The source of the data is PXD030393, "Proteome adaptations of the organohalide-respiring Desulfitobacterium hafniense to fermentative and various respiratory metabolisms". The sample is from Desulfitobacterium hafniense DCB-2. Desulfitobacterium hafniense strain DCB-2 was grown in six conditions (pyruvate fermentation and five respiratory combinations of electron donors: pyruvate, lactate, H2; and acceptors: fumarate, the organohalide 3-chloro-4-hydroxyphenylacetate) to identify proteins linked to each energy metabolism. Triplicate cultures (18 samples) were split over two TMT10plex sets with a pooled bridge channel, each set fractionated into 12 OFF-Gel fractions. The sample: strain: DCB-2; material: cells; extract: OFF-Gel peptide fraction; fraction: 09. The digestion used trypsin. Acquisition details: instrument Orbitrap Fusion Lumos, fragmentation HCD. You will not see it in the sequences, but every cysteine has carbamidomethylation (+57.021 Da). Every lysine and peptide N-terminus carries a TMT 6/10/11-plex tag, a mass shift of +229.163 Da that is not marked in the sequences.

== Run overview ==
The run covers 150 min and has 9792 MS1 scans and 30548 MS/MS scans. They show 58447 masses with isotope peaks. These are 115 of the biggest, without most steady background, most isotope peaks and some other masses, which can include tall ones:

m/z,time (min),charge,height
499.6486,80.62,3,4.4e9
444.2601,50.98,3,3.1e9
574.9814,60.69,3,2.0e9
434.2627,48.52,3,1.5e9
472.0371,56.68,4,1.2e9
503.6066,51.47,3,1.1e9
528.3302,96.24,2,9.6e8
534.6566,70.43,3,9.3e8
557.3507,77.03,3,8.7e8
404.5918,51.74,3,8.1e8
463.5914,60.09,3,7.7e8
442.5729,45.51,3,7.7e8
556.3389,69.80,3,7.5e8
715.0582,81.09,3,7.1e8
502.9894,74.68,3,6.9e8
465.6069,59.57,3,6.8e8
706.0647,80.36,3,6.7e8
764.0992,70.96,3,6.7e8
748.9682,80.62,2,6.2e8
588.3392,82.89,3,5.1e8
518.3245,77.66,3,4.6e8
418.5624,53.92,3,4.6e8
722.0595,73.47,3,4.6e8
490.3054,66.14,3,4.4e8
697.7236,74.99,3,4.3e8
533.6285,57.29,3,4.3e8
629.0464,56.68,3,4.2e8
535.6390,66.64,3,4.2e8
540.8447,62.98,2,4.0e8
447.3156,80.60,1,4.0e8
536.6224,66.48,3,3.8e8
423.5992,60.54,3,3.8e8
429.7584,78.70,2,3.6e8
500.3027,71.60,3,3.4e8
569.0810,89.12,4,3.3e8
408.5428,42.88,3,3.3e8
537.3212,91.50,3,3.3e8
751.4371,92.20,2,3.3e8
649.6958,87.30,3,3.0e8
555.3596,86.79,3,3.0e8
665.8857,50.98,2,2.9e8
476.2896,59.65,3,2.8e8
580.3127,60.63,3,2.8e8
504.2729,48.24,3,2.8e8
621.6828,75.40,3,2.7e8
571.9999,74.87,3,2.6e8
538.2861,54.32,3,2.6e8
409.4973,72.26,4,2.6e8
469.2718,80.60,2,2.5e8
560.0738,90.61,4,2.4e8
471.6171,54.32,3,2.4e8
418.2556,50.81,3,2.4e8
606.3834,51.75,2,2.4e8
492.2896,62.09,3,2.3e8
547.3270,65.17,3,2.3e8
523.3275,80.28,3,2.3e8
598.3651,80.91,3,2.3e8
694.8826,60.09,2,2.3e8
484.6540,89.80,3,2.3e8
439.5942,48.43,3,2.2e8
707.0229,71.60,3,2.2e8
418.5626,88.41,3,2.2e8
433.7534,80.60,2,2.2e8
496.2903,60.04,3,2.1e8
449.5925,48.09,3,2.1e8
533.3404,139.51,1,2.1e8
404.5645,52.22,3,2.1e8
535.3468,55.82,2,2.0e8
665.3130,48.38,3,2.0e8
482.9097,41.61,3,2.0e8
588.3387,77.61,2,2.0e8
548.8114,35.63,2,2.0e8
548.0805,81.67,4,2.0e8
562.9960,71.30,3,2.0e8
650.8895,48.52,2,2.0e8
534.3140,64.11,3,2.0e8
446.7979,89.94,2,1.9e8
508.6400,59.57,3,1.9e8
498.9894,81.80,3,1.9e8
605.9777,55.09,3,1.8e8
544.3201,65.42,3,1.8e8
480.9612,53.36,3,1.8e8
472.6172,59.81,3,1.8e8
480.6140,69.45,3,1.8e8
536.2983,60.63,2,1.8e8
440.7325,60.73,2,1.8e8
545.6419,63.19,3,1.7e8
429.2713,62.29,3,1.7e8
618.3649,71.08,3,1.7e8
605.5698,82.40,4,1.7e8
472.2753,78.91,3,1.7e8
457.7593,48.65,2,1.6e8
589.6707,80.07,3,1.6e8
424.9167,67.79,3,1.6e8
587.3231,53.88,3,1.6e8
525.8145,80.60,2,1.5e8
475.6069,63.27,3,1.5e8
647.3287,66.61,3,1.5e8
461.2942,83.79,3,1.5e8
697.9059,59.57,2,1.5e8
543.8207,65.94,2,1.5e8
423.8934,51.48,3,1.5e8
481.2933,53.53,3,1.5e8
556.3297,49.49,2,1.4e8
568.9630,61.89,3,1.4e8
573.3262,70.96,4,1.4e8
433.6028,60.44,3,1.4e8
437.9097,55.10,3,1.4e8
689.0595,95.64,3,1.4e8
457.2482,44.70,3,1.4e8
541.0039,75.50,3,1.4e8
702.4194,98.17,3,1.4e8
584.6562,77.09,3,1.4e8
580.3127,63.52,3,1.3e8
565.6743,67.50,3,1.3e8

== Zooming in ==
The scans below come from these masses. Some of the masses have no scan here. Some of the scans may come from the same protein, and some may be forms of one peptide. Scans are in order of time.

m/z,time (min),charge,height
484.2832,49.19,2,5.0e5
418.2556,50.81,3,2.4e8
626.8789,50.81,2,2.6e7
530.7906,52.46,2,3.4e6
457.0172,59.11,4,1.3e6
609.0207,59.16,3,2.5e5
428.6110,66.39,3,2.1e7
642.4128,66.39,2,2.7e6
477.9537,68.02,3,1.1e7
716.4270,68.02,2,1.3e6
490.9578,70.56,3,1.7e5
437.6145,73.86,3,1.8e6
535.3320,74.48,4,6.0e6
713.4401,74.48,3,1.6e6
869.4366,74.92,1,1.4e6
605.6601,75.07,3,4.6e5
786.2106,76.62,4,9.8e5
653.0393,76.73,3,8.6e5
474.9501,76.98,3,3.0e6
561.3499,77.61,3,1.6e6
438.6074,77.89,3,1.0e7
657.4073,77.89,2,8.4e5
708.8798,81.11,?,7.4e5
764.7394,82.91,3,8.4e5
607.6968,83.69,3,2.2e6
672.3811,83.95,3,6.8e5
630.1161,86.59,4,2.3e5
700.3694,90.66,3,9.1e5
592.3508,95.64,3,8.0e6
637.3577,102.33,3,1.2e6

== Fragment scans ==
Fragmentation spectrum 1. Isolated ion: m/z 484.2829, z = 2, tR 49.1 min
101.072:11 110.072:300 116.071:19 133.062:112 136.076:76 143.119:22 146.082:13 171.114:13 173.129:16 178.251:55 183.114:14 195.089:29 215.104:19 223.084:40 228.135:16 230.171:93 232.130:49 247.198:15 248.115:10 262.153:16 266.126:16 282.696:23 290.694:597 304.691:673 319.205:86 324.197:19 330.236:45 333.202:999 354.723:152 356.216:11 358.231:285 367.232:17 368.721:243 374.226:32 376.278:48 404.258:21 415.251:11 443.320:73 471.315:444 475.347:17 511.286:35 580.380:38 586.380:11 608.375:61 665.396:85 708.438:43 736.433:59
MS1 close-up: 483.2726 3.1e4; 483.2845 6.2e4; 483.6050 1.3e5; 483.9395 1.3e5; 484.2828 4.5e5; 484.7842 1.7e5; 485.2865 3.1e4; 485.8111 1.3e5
Ions assigned: y1 +N (133.062) | y2 +V (232.130) | b1 +Q (358.231) | b2 +L (471.315) | b3 +H (608.375) | b4 +G (665.396) | b4++ (333.202) | b5 +A (736.433) | b5++ (368.721) | y2-NH3 (215.104) | b4-H2O++ (324.197) | a1 (330.236) | a2 (443.320) | a3 (580.380) | a5 (708.438) | internal AV-CO (143.119) | internal AV (171.114) | internal HG (195.089) | internal GAV (228.135) | internal HGA (266.126) | immonium Q (101.072) | immonium H (110.072) | whole tag (230.171)
First choice: QLHGAVN (confidence 98%)
Protein: Ribosomal silencing factor RsfS (rsfS, B8FUR4)

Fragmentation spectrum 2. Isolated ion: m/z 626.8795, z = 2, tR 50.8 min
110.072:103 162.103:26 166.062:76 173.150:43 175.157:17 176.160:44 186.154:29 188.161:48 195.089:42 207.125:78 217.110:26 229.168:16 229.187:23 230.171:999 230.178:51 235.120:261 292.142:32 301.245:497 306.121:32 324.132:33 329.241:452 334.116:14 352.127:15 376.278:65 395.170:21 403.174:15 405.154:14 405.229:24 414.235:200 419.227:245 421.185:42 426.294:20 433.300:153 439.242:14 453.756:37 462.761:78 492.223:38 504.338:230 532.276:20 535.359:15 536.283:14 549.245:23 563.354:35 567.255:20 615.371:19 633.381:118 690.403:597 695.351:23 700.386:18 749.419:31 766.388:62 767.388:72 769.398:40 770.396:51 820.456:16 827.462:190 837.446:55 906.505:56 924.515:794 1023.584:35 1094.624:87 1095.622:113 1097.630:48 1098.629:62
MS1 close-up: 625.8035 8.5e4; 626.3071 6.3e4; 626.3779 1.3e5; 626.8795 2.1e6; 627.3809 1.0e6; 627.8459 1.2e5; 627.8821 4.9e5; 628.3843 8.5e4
Ions assigned: y1 +K (376.278) | y2 +G (433.300) | y3 +A (504.338) | y4 +E (633.381) | y5 +G (690.403) | y6 +H (827.462) | y6++ (414.235) | y7 +P (924.515) | y7++ (462.761) | b1 +V (329.241) | b2 +P (426.294) | b3 +H (563.354) | b5 +GE (749.419) | b6 +A (820.456) | b7++ +G (439.242) | y4-H2O (615.371) | y6-H2O++ (405.229) | y7-H2O (906.505) | y7-H2O++ (453.756) | a1 (301.245) | a3 (535.359) | internal HG (195.089) | internal PH-CO (207.125) | internal PH (235.120) | internal PHG (292.142) | internal HGE-H2O (306.121) | internal HGE (324.132) | internal HGEA (395.170) | internal PHGE (421.185) | internal PHGEA (492.223) | internal PHGEAG (549.245) | immonium H (110.072) | whole tag (230.171)
First choice: VPHGEAGK (confidence 99%)
Protein: DNA-directed RNA polymerase subunit beta (rpoB, B8G1V8)

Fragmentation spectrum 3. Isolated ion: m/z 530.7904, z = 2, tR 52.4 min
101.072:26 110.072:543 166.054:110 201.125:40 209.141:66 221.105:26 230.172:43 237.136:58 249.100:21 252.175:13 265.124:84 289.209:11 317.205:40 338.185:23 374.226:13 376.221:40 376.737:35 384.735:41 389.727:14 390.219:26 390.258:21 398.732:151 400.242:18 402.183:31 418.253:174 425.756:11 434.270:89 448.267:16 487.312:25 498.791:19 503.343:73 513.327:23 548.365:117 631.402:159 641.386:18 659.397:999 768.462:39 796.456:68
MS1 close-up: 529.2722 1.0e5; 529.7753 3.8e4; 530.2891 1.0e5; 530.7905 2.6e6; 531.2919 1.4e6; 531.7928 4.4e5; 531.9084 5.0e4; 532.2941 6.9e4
Ions assigned: y1 +M(ox) (166.054) | y2 +V (265.124) | y3 +H (402.183) | b1 +S (317.205) | b2 +T (418.253) | b4 +LQ (659.397) | b5 +H (796.456) | b5++ (398.732) | b6++ +V (448.267) | y2-CH4SO (201.125) | y3-CH4SO (338.185) | b2-H2O (400.242) | b3-H2O (513.327) | b4-H2O (641.386) | b5-H2O++ (389.727) | b5-NH3++ (390.219) | a1 (289.209) | a2 (390.258) | a3 (503.343) | a4 (631.402) | a5 (768.462) | parent-CH4SO++ (498.791) | internal HV-CO (209.141) | internal HV (237.136) | immonium Q (101.072) | immonium H (110.072) | whole tag (230.172)
First choice: STLQHVM(ox) (confidence 98%)
Protein: Polyamine aminopropyltransferase (speE, B8FZR1)

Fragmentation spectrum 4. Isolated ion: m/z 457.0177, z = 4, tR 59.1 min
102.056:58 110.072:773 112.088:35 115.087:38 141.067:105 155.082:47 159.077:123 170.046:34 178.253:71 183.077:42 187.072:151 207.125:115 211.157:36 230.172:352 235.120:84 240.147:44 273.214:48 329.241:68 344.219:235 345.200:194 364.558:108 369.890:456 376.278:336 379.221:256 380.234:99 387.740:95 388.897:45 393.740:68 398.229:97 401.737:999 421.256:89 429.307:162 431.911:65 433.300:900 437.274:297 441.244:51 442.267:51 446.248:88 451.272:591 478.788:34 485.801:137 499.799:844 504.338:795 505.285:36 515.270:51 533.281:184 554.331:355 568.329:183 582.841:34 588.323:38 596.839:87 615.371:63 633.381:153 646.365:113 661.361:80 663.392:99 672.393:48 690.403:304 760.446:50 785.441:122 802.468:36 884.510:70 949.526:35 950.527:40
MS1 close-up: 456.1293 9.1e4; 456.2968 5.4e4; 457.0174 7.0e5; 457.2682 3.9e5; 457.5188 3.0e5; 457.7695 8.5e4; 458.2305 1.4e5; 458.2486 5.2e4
Against scan 2, this peptide measures about 572.30 Da heavier. Recurring here: that scan's y1, y2, y3, y4 and y5.
Ions assigned: y1 +K (376.278) | y2 +G (433.300) | y3 +A (504.338) | y4 +E (633.381) | y5 +G (690.403) | b1 +D (345.200) | b2 +T (446.248) | b3 +S (533.281) | b4 +L (646.365) | b5 +R (802.468) | b5++ (401.737) | b6++ +V (451.272) | b7++ +P (499.799) | b8++ +H (568.329) | b8+++ (379.221) | b9++ +G (596.839) | b9+++ (398.229) | b10++ +E (661.361) | b10+++ (441.244) | y4-H2O (615.371) | y5-H2O (672.393) | b3-H2O (515.270) | b5-NH3 (785.441) | b6-NH3 (884.510) | b6-H2O++ (442.267) | b9-NH3++ (588.323) | a3 (505.285) | internal GE-CO (159.077) | internal GE (187.072) | internal PH-CO (207.125) | internal PH (235.120) | immonium E (102.056) | immonium H (110.072) | immonium R-NH3 (112.088) | whole tag (230.172)
First choice: DTSLRVPHGEAGK (confidence 99%)
Protein: DNA-directed RNA polymerase subunit beta (rpoB, B8G1V8)

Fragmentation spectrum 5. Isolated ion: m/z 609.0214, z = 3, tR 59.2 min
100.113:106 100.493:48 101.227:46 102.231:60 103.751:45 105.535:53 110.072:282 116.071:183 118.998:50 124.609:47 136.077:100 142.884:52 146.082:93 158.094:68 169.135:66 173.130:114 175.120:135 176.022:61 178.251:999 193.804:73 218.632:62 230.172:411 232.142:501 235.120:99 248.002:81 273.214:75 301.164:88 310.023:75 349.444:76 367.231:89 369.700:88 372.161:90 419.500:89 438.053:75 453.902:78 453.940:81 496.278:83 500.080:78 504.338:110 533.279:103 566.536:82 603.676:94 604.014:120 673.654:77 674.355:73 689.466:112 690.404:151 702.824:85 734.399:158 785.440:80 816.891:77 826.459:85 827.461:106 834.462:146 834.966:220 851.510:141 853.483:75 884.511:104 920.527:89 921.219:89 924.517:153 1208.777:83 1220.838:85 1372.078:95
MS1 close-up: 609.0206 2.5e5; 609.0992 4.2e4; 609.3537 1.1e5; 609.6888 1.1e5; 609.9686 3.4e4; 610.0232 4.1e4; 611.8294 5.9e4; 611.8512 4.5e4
Same neutral mass as scan 4, in a different charge state and at about the same time. Shared peaks include that scan's b3, y3 and y5.
Ions assigned: y3 +AGK (504.338) | y5 +GE (690.404) | y6 +H (827.461) | y7 +P (924.517) | b3 +DTS (533.279) | b5-NH3 (785.440) | b6-NH3 (884.511) | immonium H (110.072) | whole tag (230.172)
First choice: DTSLRVPHGEAGK (confidence 90%)
Protein: DNA-directed RNA polymerase subunit beta (rpoB, B8G1V8)

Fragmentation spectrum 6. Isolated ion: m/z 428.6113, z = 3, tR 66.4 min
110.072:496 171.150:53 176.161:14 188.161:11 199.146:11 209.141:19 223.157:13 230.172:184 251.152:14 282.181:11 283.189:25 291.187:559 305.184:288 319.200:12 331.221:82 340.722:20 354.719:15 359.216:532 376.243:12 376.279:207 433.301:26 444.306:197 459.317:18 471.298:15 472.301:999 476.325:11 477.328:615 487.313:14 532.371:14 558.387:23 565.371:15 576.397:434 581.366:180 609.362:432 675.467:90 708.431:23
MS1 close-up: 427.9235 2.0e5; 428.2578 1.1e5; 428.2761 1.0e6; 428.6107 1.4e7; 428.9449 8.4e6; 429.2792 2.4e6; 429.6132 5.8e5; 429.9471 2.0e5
Ions assigned: y1 +K (376.279) | y2 +T (477.328) | y3 +V (576.397) | y4 +V (675.467) | b1 +E (359.216) | b2 +L (472.301) | b3 +H (609.362) | b3++ (305.184) | b4 +V (708.431) | b4++ (354.719) | y2-H2O (459.317) | y3-H2O (558.387) | a1 (331.221) | a2 (444.306) | a3 (581.366) | internal VV-CO (171.150) | internal VV (199.146) | internal LH-CO (223.157) | internal LH (251.152) | immonium H (110.072) | whole tag (230.172)
First choice: ELHVVTK (confidence 99%)
Protein: Serine acetyltransferase (Dhaf_0397, B8G1U1)

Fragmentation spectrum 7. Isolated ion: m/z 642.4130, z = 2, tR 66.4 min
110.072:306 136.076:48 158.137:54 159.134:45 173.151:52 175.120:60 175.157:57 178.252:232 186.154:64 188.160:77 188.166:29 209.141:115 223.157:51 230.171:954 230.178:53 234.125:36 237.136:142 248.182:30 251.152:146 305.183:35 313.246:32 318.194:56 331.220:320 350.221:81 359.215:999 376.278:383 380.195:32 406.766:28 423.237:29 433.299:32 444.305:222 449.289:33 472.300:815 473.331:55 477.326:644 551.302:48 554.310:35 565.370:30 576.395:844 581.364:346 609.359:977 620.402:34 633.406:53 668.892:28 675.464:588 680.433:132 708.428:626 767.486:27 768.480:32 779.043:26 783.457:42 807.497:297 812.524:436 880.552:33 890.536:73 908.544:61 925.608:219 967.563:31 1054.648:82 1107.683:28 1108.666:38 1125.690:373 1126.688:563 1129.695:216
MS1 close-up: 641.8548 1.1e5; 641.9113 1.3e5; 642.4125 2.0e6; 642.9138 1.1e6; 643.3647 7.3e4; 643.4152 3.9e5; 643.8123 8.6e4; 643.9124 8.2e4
Same neutral mass as scan 6, at another charge and at about the same time. The peaks in common include scan 6's b1, b2, b3, b4, y1, y2, y3 and y4.
Ions assigned: y1 +K (376.278) | y2 +T (477.326) | y3 +V (576.395) | y4 +V (675.464) | y5 +H (812.524) | y5++ (406.766) | y6 +L (925.608) | b1 +E (359.215) | b2 +L (472.300) | b3 +H (609.359) | b4 +V (708.428) | b5 +V (807.497) | b6 +T (908.544) | b6-H2O (890.536) | a1 (331.220) | a2 (444.305) | a3 (581.364) | a4 (680.433) | a6 (880.552) | parent-H2O++ (633.406) | internal HV-CO (209.141) | internal LH-CO (223.157) | internal HV (237.136) | internal LH (251.152) | internal LHV (350.221) | internal LHVV (449.289) | immonium H (110.072) | whole tag (230.171)
First choice: ELHVVTK (confidence 99%)
Protein: Serine acetyltransferase (Dhaf_0397, B8G1U1)

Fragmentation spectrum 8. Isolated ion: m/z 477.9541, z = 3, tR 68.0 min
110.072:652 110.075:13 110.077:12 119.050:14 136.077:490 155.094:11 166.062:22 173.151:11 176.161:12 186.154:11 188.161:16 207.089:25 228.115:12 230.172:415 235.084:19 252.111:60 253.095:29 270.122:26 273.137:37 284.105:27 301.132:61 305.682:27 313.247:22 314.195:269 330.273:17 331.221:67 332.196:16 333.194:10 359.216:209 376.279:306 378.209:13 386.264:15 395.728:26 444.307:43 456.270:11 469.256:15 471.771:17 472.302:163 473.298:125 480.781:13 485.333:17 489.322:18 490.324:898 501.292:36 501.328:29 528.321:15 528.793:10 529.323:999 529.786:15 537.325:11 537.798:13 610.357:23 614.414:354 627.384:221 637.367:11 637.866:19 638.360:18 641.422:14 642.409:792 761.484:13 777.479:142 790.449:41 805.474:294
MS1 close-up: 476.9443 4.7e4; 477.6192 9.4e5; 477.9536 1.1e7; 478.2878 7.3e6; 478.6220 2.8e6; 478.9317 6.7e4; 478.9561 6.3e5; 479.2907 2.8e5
Ions assigned: y1 +K (376.279) | y2 +N (490.324) | y3 +H (627.384) | y3++ (314.195) | y4 +Y (790.449) | y4++ (395.728) | y6++ +GL (480.781) | y7++ +L (537.325) | b1 +E (359.216) | b2 +L (472.302) | b3 +G (529.323) | b4 +L (642.409) | b5 +Y (805.474) | b6++ +H (471.771) | b7++ +N (528.793) | y2-NH3 (473.298) | y3-NH3 (610.357) | y3-NH3++ (305.682) | a1 (331.221) | a2 (444.307) | a3 (501.328) | a4 (614.414) | a5 (777.479) | internal HN (252.111) | internal YH-CO (273.137) | internal YH (301.132) | immonium H (110.072) | immonium Y (136.077) | whole tag (230.172)
First choice: ELGLYHNK (confidence 99%)
Protein: Endonuclease III (nth, B8G019)

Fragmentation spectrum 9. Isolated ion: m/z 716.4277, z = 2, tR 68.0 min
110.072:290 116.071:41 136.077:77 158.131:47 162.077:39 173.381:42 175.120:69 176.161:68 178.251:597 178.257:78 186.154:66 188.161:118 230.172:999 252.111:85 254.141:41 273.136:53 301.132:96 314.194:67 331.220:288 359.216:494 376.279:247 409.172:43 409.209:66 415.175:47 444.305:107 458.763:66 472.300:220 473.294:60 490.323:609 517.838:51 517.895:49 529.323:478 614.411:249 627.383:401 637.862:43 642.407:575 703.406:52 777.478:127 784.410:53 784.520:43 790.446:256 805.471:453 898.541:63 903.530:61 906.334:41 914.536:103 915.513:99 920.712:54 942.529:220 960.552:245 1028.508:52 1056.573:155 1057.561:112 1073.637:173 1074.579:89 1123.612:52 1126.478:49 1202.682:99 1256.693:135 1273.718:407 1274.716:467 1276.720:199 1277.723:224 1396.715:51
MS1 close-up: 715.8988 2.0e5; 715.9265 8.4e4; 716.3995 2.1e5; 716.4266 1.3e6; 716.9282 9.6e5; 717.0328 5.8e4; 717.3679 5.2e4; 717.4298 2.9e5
Same neutral mass as scan 8, at another charge and at about the same time. Shared peaks include scan 8's b2, b3, b4, b5, y1, y2, y3 and y4.
Ions assigned: y1 +K (376.279) | y2 +N (490.323) | y3 +H (627.383) | y4 +Y (790.446) | y5 +L (903.530) | y6 +G (960.552) | y7 +L (1073.637) | b1 +E (359.216) | b2 +L (472.300) | b3 +G (529.323) | b4 +L (642.407) | b5 +Y (805.471) | b6 +H (942.529) | b7 +N (1056.573) | y2-NH3 (473.294) | a1 (331.220) | a2 (444.305) | a4 (614.411) | a5 (777.478) | a6 (914.536) | internal HN (252.111) | internal YH-CO (273.136) | internal YH (301.132) | internal YHN (415.175) | immonium H (110.072) | immonium Y (136.077) | whole tag (230.172)
First choice: ELGLYHNK (confidence 99%)
Protein: Endonuclease III (nth, B8G019)

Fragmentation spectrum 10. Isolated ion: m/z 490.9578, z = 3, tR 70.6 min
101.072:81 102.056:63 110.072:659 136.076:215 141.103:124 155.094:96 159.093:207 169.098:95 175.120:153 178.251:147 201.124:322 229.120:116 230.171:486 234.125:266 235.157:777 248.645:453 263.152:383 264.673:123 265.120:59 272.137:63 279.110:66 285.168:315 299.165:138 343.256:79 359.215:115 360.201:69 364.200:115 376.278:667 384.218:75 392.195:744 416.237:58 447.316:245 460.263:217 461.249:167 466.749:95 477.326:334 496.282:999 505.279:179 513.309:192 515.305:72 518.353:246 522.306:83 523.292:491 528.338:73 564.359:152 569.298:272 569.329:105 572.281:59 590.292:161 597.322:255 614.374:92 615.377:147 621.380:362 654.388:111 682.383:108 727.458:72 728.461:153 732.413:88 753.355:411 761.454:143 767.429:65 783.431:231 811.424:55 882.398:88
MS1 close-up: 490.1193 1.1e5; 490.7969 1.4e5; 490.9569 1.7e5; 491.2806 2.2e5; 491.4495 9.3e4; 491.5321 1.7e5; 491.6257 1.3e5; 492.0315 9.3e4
Ions assigned: y1 +K (376.278) | y2 +A (447.316) | y3 +A (518.353) | y5 +GW (761.454) | b1 +E (359.215) | b2 +T (460.263) | b3 +H (597.322) | b3++ (299.165) | b5 +LG (767.429) | b5++ (384.218) | a3 (569.329) | immonium E (102.056) | immonium H (110.072) | immonium W (159.093) | whole tag (230.171)
First choice: ETHLGWAAK (confidence 99%)
Protein: DNA-directed RNA polymerase subunit beta (rpoB, B8G1V8)

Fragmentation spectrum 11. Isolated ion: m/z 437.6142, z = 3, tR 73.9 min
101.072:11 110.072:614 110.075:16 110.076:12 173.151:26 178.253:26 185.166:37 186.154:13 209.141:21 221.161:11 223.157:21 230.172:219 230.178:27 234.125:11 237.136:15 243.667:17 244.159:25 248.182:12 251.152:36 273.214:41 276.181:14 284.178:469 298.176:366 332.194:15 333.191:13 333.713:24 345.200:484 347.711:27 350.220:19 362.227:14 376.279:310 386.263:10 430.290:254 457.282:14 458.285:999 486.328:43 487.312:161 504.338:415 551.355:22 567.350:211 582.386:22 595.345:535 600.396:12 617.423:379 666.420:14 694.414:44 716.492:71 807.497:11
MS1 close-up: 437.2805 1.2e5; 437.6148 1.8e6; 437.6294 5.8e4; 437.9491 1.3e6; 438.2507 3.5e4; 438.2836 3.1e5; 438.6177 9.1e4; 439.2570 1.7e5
Ions assigned: y1 +K (376.279) | y2 +Q (504.338) | y3 +L (617.423) | y4 +V (716.492) | b1 +D (345.200) | b2 +L (458.285) | b3 +H (595.345) | b3++ (298.176) | b4 +V (694.414) | b4++ (347.711) | b5 +L (807.497) | y2-H2O (486.328) | y2-NH3 (487.312) | y2-NH3++ (244.159) | y3-NH3 (600.396) | a2 (430.290) | a3 (567.350) | a4 (666.420) | internal HV-CO (209.141) | internal LH-CO (223.157) | internal HV (237.136) | internal LH (251.152) | internal LHV (350.220) | immonium Q (101.072) | immonium H (110.072) | whole tag (230.172)
First choice: DLHVLQK (confidence 99%)
Protein: NMT1/THI5 like domain protein (Dhaf_4555, B8FWQ8)

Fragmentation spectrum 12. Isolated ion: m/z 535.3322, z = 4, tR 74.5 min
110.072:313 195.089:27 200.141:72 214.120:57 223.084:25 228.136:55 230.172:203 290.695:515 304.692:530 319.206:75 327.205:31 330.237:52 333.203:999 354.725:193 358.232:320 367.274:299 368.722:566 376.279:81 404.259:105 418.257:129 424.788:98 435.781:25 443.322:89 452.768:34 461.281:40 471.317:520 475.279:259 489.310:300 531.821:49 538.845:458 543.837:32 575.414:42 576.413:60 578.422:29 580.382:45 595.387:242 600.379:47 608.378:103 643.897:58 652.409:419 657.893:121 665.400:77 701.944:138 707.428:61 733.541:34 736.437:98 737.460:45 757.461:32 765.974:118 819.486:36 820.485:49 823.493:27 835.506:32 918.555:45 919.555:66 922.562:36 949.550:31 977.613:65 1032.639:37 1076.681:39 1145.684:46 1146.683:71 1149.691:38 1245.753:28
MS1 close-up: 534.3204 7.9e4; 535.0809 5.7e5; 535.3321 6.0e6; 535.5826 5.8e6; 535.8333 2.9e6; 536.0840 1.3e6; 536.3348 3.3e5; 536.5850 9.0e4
Against scan 1, this peptide measures about 1170.75 Da heavier. The peaks in common include that scan's b1, b2, b3, b4, b4++, b5 and b5++.
Ions assigned: y1 +K (376.279) | y2 +K (733.541) | y2++ (367.274) | y3++ +D (424.788) | y4 +E (977.613) | y4++ (489.310) | y5 +V (1076.681) | y5++ (538.845) | y6++ +L (595.387) | y7++ +N (652.409) | y8++ +V (701.944) | y9++ +A (737.460) | y10++ +G (765.974) | b1 +Q (358.232) | b2 +L (471.317) | b3 +H (608.378) | b3++ (304.692) | b4 +G (665.400) | b4++ (333.203) | b5 +A (736.437) | b5++ (368.722) | b6 +V (835.506) | b6++ (418.257) | b7 +N (949.550) | b7++ (475.279) | b8++ +L (531.821) | y7-NH3++ (643.897) | y10-NH3++ (757.461) | a1 (330.237) | a2 (443.322) | a3 (580.382) | internal HG (195.089) | internal NL-CO (200.141) | internal VN (214.120) | internal NL (228.136) | internal VNL (327.205) | immonium H (110.072) | whole tag (230.172)
First choice: QLHGAVNLVEDKK (confidence 99%)
Protein: Ribosomal silencing factor RsfS (rsfS, B8FUR4)

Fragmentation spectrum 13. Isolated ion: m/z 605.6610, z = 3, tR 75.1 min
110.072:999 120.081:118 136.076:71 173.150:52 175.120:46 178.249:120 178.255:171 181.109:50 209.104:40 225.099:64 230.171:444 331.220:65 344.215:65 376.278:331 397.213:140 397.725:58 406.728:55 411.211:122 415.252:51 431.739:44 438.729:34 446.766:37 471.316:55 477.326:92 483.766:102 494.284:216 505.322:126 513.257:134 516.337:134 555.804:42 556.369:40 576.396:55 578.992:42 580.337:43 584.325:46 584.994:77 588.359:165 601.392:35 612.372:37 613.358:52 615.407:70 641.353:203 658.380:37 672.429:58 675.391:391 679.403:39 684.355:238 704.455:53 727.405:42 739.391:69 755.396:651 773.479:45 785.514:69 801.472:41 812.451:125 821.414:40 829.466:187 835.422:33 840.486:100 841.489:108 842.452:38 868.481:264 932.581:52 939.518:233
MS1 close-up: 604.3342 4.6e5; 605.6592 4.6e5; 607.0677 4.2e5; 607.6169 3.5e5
Ions assigned: y1 +K (376.278) | y2 +E (505.322) | y4 +SM(ox) (739.391) | y5++ +H (438.729) | b1 +T (331.220) | b2 +Y (494.284) | b3 +F (641.353) | b4 +N (755.396) | b5 +L (868.481) | b6 +A (939.518) | y3-CH4SO (588.359) | y4-CH4SO (675.391) | y5-CH4SO (812.451) | y5-CH4SO++ (406.728) | a3 (613.358) | a4 (727.405) | a5 (840.486) | parent-CH4SO+++ (584.325) | internal AH-CO (181.109) | internal AH (209.104) | internal HS (225.099) | immonium H (110.072) | immonium F (120.081) | immonium Y (136.076) | whole tag (230.171) | a5 iso1 (841.489)
First choice: TYFNLAHSM(ox)EK (confidence 99%)
Protein: Transcriptional regulator, CdaR (Dhaf_3770, B8FRM6)

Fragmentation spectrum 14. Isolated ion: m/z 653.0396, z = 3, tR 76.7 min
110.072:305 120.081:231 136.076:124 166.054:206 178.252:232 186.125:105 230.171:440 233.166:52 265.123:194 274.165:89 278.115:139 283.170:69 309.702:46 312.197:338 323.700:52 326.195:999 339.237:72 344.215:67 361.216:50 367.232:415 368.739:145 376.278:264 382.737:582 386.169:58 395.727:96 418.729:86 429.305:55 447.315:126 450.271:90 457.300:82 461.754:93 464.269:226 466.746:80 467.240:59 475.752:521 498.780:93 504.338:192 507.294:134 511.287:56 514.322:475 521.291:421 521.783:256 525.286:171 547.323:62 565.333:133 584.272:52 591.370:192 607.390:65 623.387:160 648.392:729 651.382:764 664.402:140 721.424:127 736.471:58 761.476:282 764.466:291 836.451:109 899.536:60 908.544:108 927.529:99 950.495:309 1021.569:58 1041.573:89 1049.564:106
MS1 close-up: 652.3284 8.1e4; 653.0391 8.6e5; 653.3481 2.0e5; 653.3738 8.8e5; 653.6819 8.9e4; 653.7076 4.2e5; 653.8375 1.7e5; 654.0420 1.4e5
Ions assigned: y1 +K (376.278) | y2 +A (447.315) | y3 +G (504.338) | y4 +S (591.370) | y5 +G (648.392) | y6 +I (761.476) | y7 +F (908.544) | b1 +H (367.232) | b3 +PT (565.333) | b3++ (283.170) | b4 +V (664.402) | b5 +G (721.424) | b5++ (361.216) | b6 +N(deam) (836.451) | b6++ (418.729) | b7 +N (950.495) | b7++ (475.752) | b8 +V (1049.564) | b8++ (525.286) | y2-H2O (429.305) | b3-H2O (547.323) | b3-H2O++ (274.165) | b4-H2O++ (323.700) | b7-H2O++ (466.746) | b7-NH3++ (467.240) | a1 (339.237) | a8 (1021.569) | internal VGN(deam)N (386.169) | internal PTVGN(deam)N (584.272) | immonium H (110.072) | immonium F (120.081) | whole tag (230.171)
First choice: HPTVGN(deam)NVFIGSGAK (confidence 98%)
Protein: Serine acetyltransferase (Dhaf_0397, B8G1U1)

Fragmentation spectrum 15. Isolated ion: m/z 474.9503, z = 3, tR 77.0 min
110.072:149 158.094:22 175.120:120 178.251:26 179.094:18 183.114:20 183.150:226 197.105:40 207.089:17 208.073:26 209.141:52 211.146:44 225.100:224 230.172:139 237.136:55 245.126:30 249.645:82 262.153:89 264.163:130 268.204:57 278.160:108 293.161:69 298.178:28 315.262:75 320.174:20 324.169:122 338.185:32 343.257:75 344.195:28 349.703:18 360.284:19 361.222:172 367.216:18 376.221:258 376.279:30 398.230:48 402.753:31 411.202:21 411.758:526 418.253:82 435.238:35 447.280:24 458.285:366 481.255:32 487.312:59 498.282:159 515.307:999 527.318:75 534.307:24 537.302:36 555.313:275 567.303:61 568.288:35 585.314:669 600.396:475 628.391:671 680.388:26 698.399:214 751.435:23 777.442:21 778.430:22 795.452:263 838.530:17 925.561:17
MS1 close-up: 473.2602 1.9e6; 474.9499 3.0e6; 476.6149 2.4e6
Ions assigned: y1 +R (175.120) | y2 +S (262.153) | y3 +V (361.222) | y4 +H (498.282) | y4++ (249.645) | y5 +S (585.314) | y5++ (293.161) | y6 +I (698.399) | y6++ (349.703) | y7 +P (795.452) | y7++ (398.230) | b1 +I (343.257) | b2 +D (458.285) | b3 +G (515.307) | b4 +I (628.391) | b6 +PI (838.530) | b7 +S (925.561) | y1-NH3 (158.094) | y2-NH3 (245.126) | y3-NH3 (344.195) | y4-NH3 (481.255) | y5-H2O (567.303) | y5-NH3 (568.288) | y6-H2O (680.388) | y7-H2O (777.442) | y7-NH3 (778.430) | a1 (315.262) | a3 (487.312) | a4 (600.396) | internal IP-CO (183.150) | internal SH-CO (197.105) | internal SH-H2O (207.089) | internal HV-CO (209.141) | internal IP (211.146) | internal SH (225.100) | internal HV (237.136) | internal PIS (298.178) | internal ISH-H2O (320.174) | internal SHV (324.169) | internal ISH (338.185) | internal SHVS (411.202) | internal PISH (435.238) | internal PISHV (534.307) | immonium H (110.072) | whole tag (230.172)
First choice: IDGIPISHVSR (confidence 99%)
Protein: ABC transporter related (Dhaf_2358, B8FTF4)

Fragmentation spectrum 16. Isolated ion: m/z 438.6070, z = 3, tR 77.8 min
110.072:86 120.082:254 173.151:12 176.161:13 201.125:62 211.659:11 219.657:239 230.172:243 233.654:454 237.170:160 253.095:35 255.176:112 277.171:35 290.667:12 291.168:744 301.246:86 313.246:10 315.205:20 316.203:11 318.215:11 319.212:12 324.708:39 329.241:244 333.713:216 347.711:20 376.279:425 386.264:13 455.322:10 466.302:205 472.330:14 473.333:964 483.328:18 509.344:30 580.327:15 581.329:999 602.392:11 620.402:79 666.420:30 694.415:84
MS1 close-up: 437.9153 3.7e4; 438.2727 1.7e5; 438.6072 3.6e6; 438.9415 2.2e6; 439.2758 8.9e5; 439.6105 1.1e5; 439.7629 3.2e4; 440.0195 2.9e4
Ions assigned: y1 +K (376.279) | y2 +P (473.333) | y2++ (237.170) | y3 +F (620.402) | b1 +V (329.241) | b2 +H (466.302) | b2++ (233.654) | b3 +D (581.329) | b3++ (291.168) | b4 +I (694.415) | b4++ (347.711) | y2-H2O (455.322) | y3-H2O (602.392) | a1 (301.246) | a4 (666.420) | internal HD (253.095) | immonium H (110.072) | immonium F (120.082) | whole tag (230.172)
First choice: VHDIFPK (confidence 99%)
Protein: Polyamine aminopropyltransferase (speE, B8FZR1)

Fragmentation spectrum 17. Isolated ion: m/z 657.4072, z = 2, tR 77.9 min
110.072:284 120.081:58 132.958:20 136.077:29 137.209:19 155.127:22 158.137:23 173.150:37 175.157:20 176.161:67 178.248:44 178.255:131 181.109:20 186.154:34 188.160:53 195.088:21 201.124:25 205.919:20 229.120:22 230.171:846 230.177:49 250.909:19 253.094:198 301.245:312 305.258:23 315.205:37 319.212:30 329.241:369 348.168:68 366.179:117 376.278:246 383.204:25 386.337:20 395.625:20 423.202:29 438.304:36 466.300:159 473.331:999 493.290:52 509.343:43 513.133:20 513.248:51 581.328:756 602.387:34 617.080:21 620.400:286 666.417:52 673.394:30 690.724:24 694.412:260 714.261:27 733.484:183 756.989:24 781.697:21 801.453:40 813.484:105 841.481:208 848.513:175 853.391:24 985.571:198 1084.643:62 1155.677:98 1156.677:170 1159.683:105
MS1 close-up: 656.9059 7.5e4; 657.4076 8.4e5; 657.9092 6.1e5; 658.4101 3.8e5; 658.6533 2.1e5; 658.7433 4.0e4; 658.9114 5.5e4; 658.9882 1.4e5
Same neutral mass as scan 16, in a different charge state and at about the same time. Shared peaks include that scan's b1, b2, b3, b4, y1, y2 and y3.
Ions assigned: y1 +K (376.278) | y2 +P (473.331) | y3 +F (620.400) | y4 +I (733.484) | y5 +D (848.513) | y6 +H (985.571) | y6++ (493.290) | b1 +V (329.241) | b2 +H (466.300) | b3 +D (581.328) | b4 +I (694.412) | b5 +F (841.481) | y3-H2O (602.387) | a1 (301.245) | a2 (438.304) | a4 (666.417) | a5 (813.484) | internal DI-CO (201.124) | internal DI (229.120) | internal HD (253.094) | internal HDI (366.179) | internal HDIF (513.248) | immonium H (110.072) | immonium F (120.081) | whole tag (230.171)
First choice: VHDIFPK (confidence 99%)
Protein: Polyamine aminopropyltransferase (speE, B8FZR1)

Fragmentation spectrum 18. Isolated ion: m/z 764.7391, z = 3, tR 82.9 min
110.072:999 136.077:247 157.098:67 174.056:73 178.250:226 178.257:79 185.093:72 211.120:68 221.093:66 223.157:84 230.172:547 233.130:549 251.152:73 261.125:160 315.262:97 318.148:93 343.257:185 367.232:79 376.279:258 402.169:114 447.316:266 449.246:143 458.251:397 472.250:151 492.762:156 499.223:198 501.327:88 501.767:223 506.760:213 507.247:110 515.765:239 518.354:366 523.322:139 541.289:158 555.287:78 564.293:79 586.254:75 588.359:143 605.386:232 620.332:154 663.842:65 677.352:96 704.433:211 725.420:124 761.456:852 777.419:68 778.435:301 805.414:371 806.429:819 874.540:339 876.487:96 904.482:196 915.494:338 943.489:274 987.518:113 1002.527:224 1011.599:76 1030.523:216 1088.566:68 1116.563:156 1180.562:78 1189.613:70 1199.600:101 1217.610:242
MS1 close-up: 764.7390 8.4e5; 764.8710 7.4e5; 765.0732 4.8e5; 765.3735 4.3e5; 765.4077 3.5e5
Relative to scan 10, this peptide measures about 821.34 Da heavier. The peaks in common include scan 10's y1, y2, y3 and y5. Moved by the same mass: scan 10's b1 to 1180.562 (b8 here).
Ions assigned: y1 +K (376.279) | y2 +A (447.316) | y3 +A (518.354) | y4 +W (704.433) | y5 +G (761.456) | y6 +L (874.540) | y7 +H (1011.599) | b2 +M(diox)N (507.247) | b3 +I (620.332) | b4 +G (677.352) | b5 +Q (805.414) | b6 +V (904.482) | b8 +M(ox)E (1180.562) | y3-NH3 (501.327) | b7-CH4SO (987.518) | b8-CH4SO (1116.563) | b9-CH4SO (1217.610) | a5 (777.419) | a6 (876.487) | immonium H (110.072) | whole tag (230.172)
First choice: M(diox)NIGQVM(ox)ETHLGWAAK (confidence 90%)
Protein: DNA-directed RNA polymerase subunit beta (rpoB, B8G1V8)

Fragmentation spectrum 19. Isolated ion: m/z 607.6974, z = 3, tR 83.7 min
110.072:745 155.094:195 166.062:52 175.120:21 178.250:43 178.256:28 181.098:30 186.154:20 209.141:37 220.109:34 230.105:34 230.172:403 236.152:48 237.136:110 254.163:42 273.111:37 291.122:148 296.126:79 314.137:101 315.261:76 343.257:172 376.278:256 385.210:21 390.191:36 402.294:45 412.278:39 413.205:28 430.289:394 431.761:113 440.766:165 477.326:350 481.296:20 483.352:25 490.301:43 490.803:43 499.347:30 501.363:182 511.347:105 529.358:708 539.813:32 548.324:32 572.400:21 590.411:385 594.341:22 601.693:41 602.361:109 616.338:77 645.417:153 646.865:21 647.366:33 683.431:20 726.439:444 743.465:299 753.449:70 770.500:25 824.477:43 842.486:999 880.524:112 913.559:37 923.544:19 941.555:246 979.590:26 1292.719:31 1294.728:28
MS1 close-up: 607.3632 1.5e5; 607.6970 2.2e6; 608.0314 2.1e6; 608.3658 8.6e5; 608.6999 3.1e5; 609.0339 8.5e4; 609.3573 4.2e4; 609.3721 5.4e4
Ions assigned: y1 +K (376.278) | y2 +T (477.326) | y3 +L (590.411) | y4 +H(ox) (743.465) | y5 +H (880.524) | y5++ (440.766) | y6 +V (979.590) | y6++ (490.301) | y9 +PTD (1292.719) | y9++ (646.865) | b1 +L (343.257) | b2 +S (430.289) | b3 +V (529.358) | b6 +PTD (842.486) | b7 +V (941.555) | b8++ +H (539.813) | b9++ +H(ox) (616.338) | y3-H2O (572.400) | y4-NH3 (726.439) | y5-H2O++ (431.761) | y6-H2O++ (481.296) | b2-H2O (412.278) | b3-H2O (511.347) | b6-H2O (824.477) | b7-H2O (923.544) | a1 (315.261) | a2 (402.294) | a3 (501.363) | a7 (913.559) | parent-H2O+++ (601.693) | internal VH-CO (209.141) | internal VH (237.136) | internal HH(ox) (291.122) | internal PTD-H2O (296.126) | internal PTD (314.137) | internal SVPT (385.210) | internal VHH(ox) (390.191) | internal VPTD (413.205) | immonium H (110.072) | whole tag (230.172) | y6++ iso1 (490.803)
First choice: LSVPTDVHH(ox)LTK (confidence 75%)
Protein: DNA-directed RNA polymerase subunit beta (rpoB, B8G1V8), if the peptide is right

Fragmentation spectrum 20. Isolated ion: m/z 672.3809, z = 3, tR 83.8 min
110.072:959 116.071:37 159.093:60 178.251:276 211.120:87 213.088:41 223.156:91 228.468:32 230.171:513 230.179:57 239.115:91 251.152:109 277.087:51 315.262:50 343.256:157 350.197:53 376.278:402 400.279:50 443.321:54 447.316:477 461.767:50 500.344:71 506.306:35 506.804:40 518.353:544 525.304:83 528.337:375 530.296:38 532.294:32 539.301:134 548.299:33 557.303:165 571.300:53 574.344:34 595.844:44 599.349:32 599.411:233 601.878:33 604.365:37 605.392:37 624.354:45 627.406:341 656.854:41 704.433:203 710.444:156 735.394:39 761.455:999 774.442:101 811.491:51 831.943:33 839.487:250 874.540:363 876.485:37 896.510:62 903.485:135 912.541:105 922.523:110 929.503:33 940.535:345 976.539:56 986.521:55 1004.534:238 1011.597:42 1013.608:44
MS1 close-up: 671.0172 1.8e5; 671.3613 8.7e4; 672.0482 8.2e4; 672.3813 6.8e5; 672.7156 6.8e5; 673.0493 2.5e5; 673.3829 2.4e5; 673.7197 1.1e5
Against scan 18, the neutral mass is about 277.07 Da lighter. Recurring here: that scan's y1, y2, y3, y4, y5, y6 and y7. Shifted by that mass: that scan's b3 to 343.256 (b1 here), b4 to 400.279 (b2 here), b5 to 528.337 (b3 here), b6 to 627.406 (b4 here), b8 to 903.485 (b6 here).
Ions assigned: y1 +K (376.278) | y2 +A (447.316) | y3 +A (518.353) | y4 +W (704.433) | y5 +G (761.455) | y6 +L (874.540) | y7 +H (1011.597) | y7++ (506.306) | b1 +I (343.256) | b2 +G (400.279) | b3 +Q (528.337) | b4 +V (627.406) | b5 +M(ox) (774.442) | b6 +E (903.485) | b7 +T (1004.534) | b8++ +H (571.300) | y11-H2O++ (735.394) | b5-CH4SO (710.444) | b6-CH4SO (839.487) | b7-CH4SO (940.535) | b7-H2O (986.521) | a1 (315.262) | a3 (500.344) | a4 (599.411) | a7 (976.539) | internal TH-CO (211.120) | internal HL-CO (223.156) | internal TH (239.115) | internal HL (251.152) | internal M(ox)E (277.087) | immonium H (110.072) | immonium W (159.093) | whole tag (230.171) | y7++ iso1 (506.804)
First choice: IGQVM(ox)ETHLGWAAK (confidence 99%)
Protein: DNA-directed RNA polymerase subunit beta (rpoB, B8G1V8)

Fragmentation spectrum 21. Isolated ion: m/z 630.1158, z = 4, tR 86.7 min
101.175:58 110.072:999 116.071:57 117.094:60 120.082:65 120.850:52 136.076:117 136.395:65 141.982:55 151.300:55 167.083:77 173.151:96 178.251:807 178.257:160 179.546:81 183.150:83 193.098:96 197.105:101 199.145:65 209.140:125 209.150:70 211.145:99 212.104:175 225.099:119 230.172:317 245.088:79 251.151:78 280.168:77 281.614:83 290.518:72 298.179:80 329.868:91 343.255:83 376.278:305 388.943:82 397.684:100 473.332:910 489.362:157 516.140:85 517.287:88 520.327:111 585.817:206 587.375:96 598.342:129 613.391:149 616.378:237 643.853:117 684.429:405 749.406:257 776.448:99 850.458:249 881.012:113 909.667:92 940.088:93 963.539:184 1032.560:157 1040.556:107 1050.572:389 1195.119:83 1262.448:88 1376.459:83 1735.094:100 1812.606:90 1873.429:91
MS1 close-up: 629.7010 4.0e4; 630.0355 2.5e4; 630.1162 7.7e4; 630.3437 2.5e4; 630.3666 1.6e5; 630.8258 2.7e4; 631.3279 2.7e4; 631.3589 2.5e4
Ions assigned: y1 +K (376.278) | y2 +P (473.332) | y3 +N (587.375) | y4 +P (684.429) | y9++ (616.378) | b1 +I (343.255) | b4 +YNE (749.406) | b5 +T (850.458) | b6 +I (963.539) | b7 +S (1050.572) | b9++ +HV (643.853) | b7-H2O (1032.560) | internal PL-CO (183.150) | internal SH-CO (197.105) | internal PL (211.145) | internal PN (212.104) | internal SH (225.099) | internal IH (251.151) | internal PLS-H2O (280.168) | internal PLS (298.179) | immonium H (110.072) | immonium Y (136.076) | whole tag (230.172)
First choice: IYNETISHVPLSIHPNPK (confidence 99%)
Protein: Polyamine aminopropyltransferase (speE, B8FZR1)

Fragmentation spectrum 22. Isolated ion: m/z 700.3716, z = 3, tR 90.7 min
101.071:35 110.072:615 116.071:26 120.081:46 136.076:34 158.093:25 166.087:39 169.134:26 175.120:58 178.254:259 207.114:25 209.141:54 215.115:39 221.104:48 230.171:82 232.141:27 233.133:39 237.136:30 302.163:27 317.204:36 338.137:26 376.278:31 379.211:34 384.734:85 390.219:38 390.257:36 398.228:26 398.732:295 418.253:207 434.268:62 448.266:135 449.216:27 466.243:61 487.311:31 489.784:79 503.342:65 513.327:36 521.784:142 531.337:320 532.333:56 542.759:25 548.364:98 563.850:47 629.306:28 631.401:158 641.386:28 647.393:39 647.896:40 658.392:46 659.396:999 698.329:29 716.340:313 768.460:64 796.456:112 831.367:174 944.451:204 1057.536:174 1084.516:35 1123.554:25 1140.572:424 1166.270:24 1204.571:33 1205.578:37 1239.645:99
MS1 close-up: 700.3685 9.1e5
Against scan 3, the neutral mass is about 1038.53 Da heavier. The peaks in common include that scan's b1, b2, b4, b5, b5++ and b6++. Moved by the same mass: that scan's y1 to 1204.571 (y10 here).
Ions assigned: y1 +R (175.120) | y2 +G (232.141) | y3 +F (379.211) | y4 +S (466.243) | y5 +Y (629.306) | y6 +S (716.340) | y7 +D (831.367) | y8 +L (944.451) | y9 +I (1057.536) | y10 +M(ox) (1204.571) | b1 +S (317.204) | b2 +T (418.253) | b3 +L (531.337) | b4 +Q (659.396) | b5 +H (796.456) | b5++ (398.732) | b6++ +V (448.266) | b7++ +M(ox) (521.784) | y1-NH3 (158.093) | y2-NH3 (215.115) | y4-NH3 (449.216) | y6-H2O (698.329) | y10-CH4SO (1140.572) | y11-CH4SO (1239.645) | b3-H2O (513.327) | b4-H2O (641.386) | b5-NH3++ (390.219) | a2 (390.257) | a3 (503.342) | a4 (631.401) | a5 (768.460) | internal HV-CO (209.141) | internal HV (237.136) | internal SYS (338.137) | immonium Q (101.071) | immonium H (110.072) | immonium F (120.081) | immonium Y (136.076) | whole tag (230.171) | y10 iso1 (1205.578)
First choice: STLQHVM(ox)ILDSYSFGR (confidence 99%)
Protein: Polyamine aminopropyltransferase (speE, B8FZR1)

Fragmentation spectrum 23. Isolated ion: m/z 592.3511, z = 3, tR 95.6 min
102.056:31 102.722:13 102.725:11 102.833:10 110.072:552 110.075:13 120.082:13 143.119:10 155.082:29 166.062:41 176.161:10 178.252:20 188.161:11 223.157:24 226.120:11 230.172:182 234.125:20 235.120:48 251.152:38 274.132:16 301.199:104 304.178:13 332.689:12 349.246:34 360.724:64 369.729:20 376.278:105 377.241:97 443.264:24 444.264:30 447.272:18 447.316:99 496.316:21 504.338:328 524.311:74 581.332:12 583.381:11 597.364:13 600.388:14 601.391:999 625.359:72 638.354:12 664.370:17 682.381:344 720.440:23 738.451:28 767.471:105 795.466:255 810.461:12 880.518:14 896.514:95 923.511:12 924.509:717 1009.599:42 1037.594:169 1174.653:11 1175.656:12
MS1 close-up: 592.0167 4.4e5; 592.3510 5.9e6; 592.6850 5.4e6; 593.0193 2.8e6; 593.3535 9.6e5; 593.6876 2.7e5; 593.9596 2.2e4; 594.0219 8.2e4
Ions assigned: y1 +K (376.278) | y2 +A (447.316) | y3 +G (504.338) | y4 +P (601.391) | y4++ (301.199) | y5 +H (738.451) | y5++ (369.729) | b1 +F (377.241) | b2 +F (524.311) | b3 +T (625.359) | b4 +G (682.381) | b5 +I (795.466) | b6 +E (924.509) | b7 +I (1037.594) | b8 +H (1174.653) | y4-H2O (583.381) | b4-H2O (664.370) | a1 (349.246) | a2 (496.316) | a3 (597.364) | a5 (767.471) | a6 (896.514) | a7 (1009.599) | internal PG (155.082) | internal IH-CO (223.157) | internal PGA (226.120) | internal HP (235.120) | internal IH (251.152) | immonium E (102.056) | immonium H (110.072) | immonium F (120.082) | whole tag (230.172) | b8 iso1 (1175.656)
First choice: FFTGIEIHPGAK (confidence 99%)
Protein: Serine acetyltransferase (Dhaf_0397, B8G1U1)

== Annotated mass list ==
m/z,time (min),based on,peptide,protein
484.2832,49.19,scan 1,QLHGAVN,rsfS
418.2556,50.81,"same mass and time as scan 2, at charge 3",VPHGEAGK,rpoB
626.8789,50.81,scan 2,VPHGEAGK,rpoB
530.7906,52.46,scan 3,STLQHVM(ox),speE
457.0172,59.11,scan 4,DTSLRVPHGEAGK,rpoB
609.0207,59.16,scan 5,DTSLRVPHGEAGK,rpoB
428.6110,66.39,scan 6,ELHVVTK,Serine acetyltransferase (B8G1U1)
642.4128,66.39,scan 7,ELHVVTK,Serine acetyltransferase (B8G1U1)
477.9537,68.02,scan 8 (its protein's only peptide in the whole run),ELGLYHNK,nth (rests on one peptide)
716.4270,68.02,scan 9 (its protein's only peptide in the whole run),ELGLYHNK,nth (rests on one peptide)
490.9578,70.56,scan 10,ETHLGWAAK,rpoB
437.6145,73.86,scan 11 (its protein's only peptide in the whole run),DLHVLQK,NMT1/THI5 like domain protein (B8FWQ8) (rests on one peptide)
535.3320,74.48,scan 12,QLHGAVNLVEDKK,rsfS
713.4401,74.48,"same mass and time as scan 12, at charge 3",QLHGAVNLVEDKK,rsfS
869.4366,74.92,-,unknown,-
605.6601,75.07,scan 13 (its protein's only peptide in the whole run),TYFNLAHSM(ox)EK,"Transcriptional regulator, CdaR (B8FRM6) (rests on one peptide)"
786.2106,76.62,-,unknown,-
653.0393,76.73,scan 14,HPTVGN(deam)NVFIGSGAK,Serine acetyltransferase (B8G1U1)
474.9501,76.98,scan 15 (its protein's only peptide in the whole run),IDGIPISHVSR,ABC transporter related (B8FTF4) (rests on one peptide)
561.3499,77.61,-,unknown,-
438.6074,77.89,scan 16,VHDIFPK,speE
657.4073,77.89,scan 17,VHDIFPK,speE
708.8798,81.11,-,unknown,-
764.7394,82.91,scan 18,M(diox)NIGQVM(ox)ETHLGWAAK,rpoB
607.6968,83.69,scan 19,LSVPTDVHH(ox)LTK (uncertain),"rpoB, if the peptide is right"
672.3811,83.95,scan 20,IGQVM(ox)ETHLGWAAK,rpoB
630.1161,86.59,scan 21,IYNETISHVPLSIHPNPK,speE
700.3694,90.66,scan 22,STLQHVM(ox)ILDSYSFGR,speE
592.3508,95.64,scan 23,FFTGIEIHPGAK,Serine acetyltransferase (B8G1U1)
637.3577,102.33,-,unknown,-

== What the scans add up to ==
- Scans 1 and 12: 2 peptides of Ribosomal silencing factor RsfS (rsfS, B8FUR4). These scans cover residues 6-18 of its 112 residues.
- Scans 2, 4, 5, 10, 18 and 20: 5 peptides of DNA-directed RNA polymerase subunit beta (rpoB, B8G1V8). These scans cover residues 776-788 and 868-883 of its 1115 residues. Scan 19 may belong here too.
- Scans 3, 16, 17, 21 and 22: 4 peptides of Polyamine aminopropyltransferase (speE, B8FZR1). These scans cover residues 41-56, 73-90 and 219-225 of its 289 residues.
- Scans 6, 7, 14 and 23: 3 peptides of Serine acetyltransferase (Dhaf_0397, B8G1U1). These scans cover residues 63-74, 118-132 and 178-184 of its 223 residues.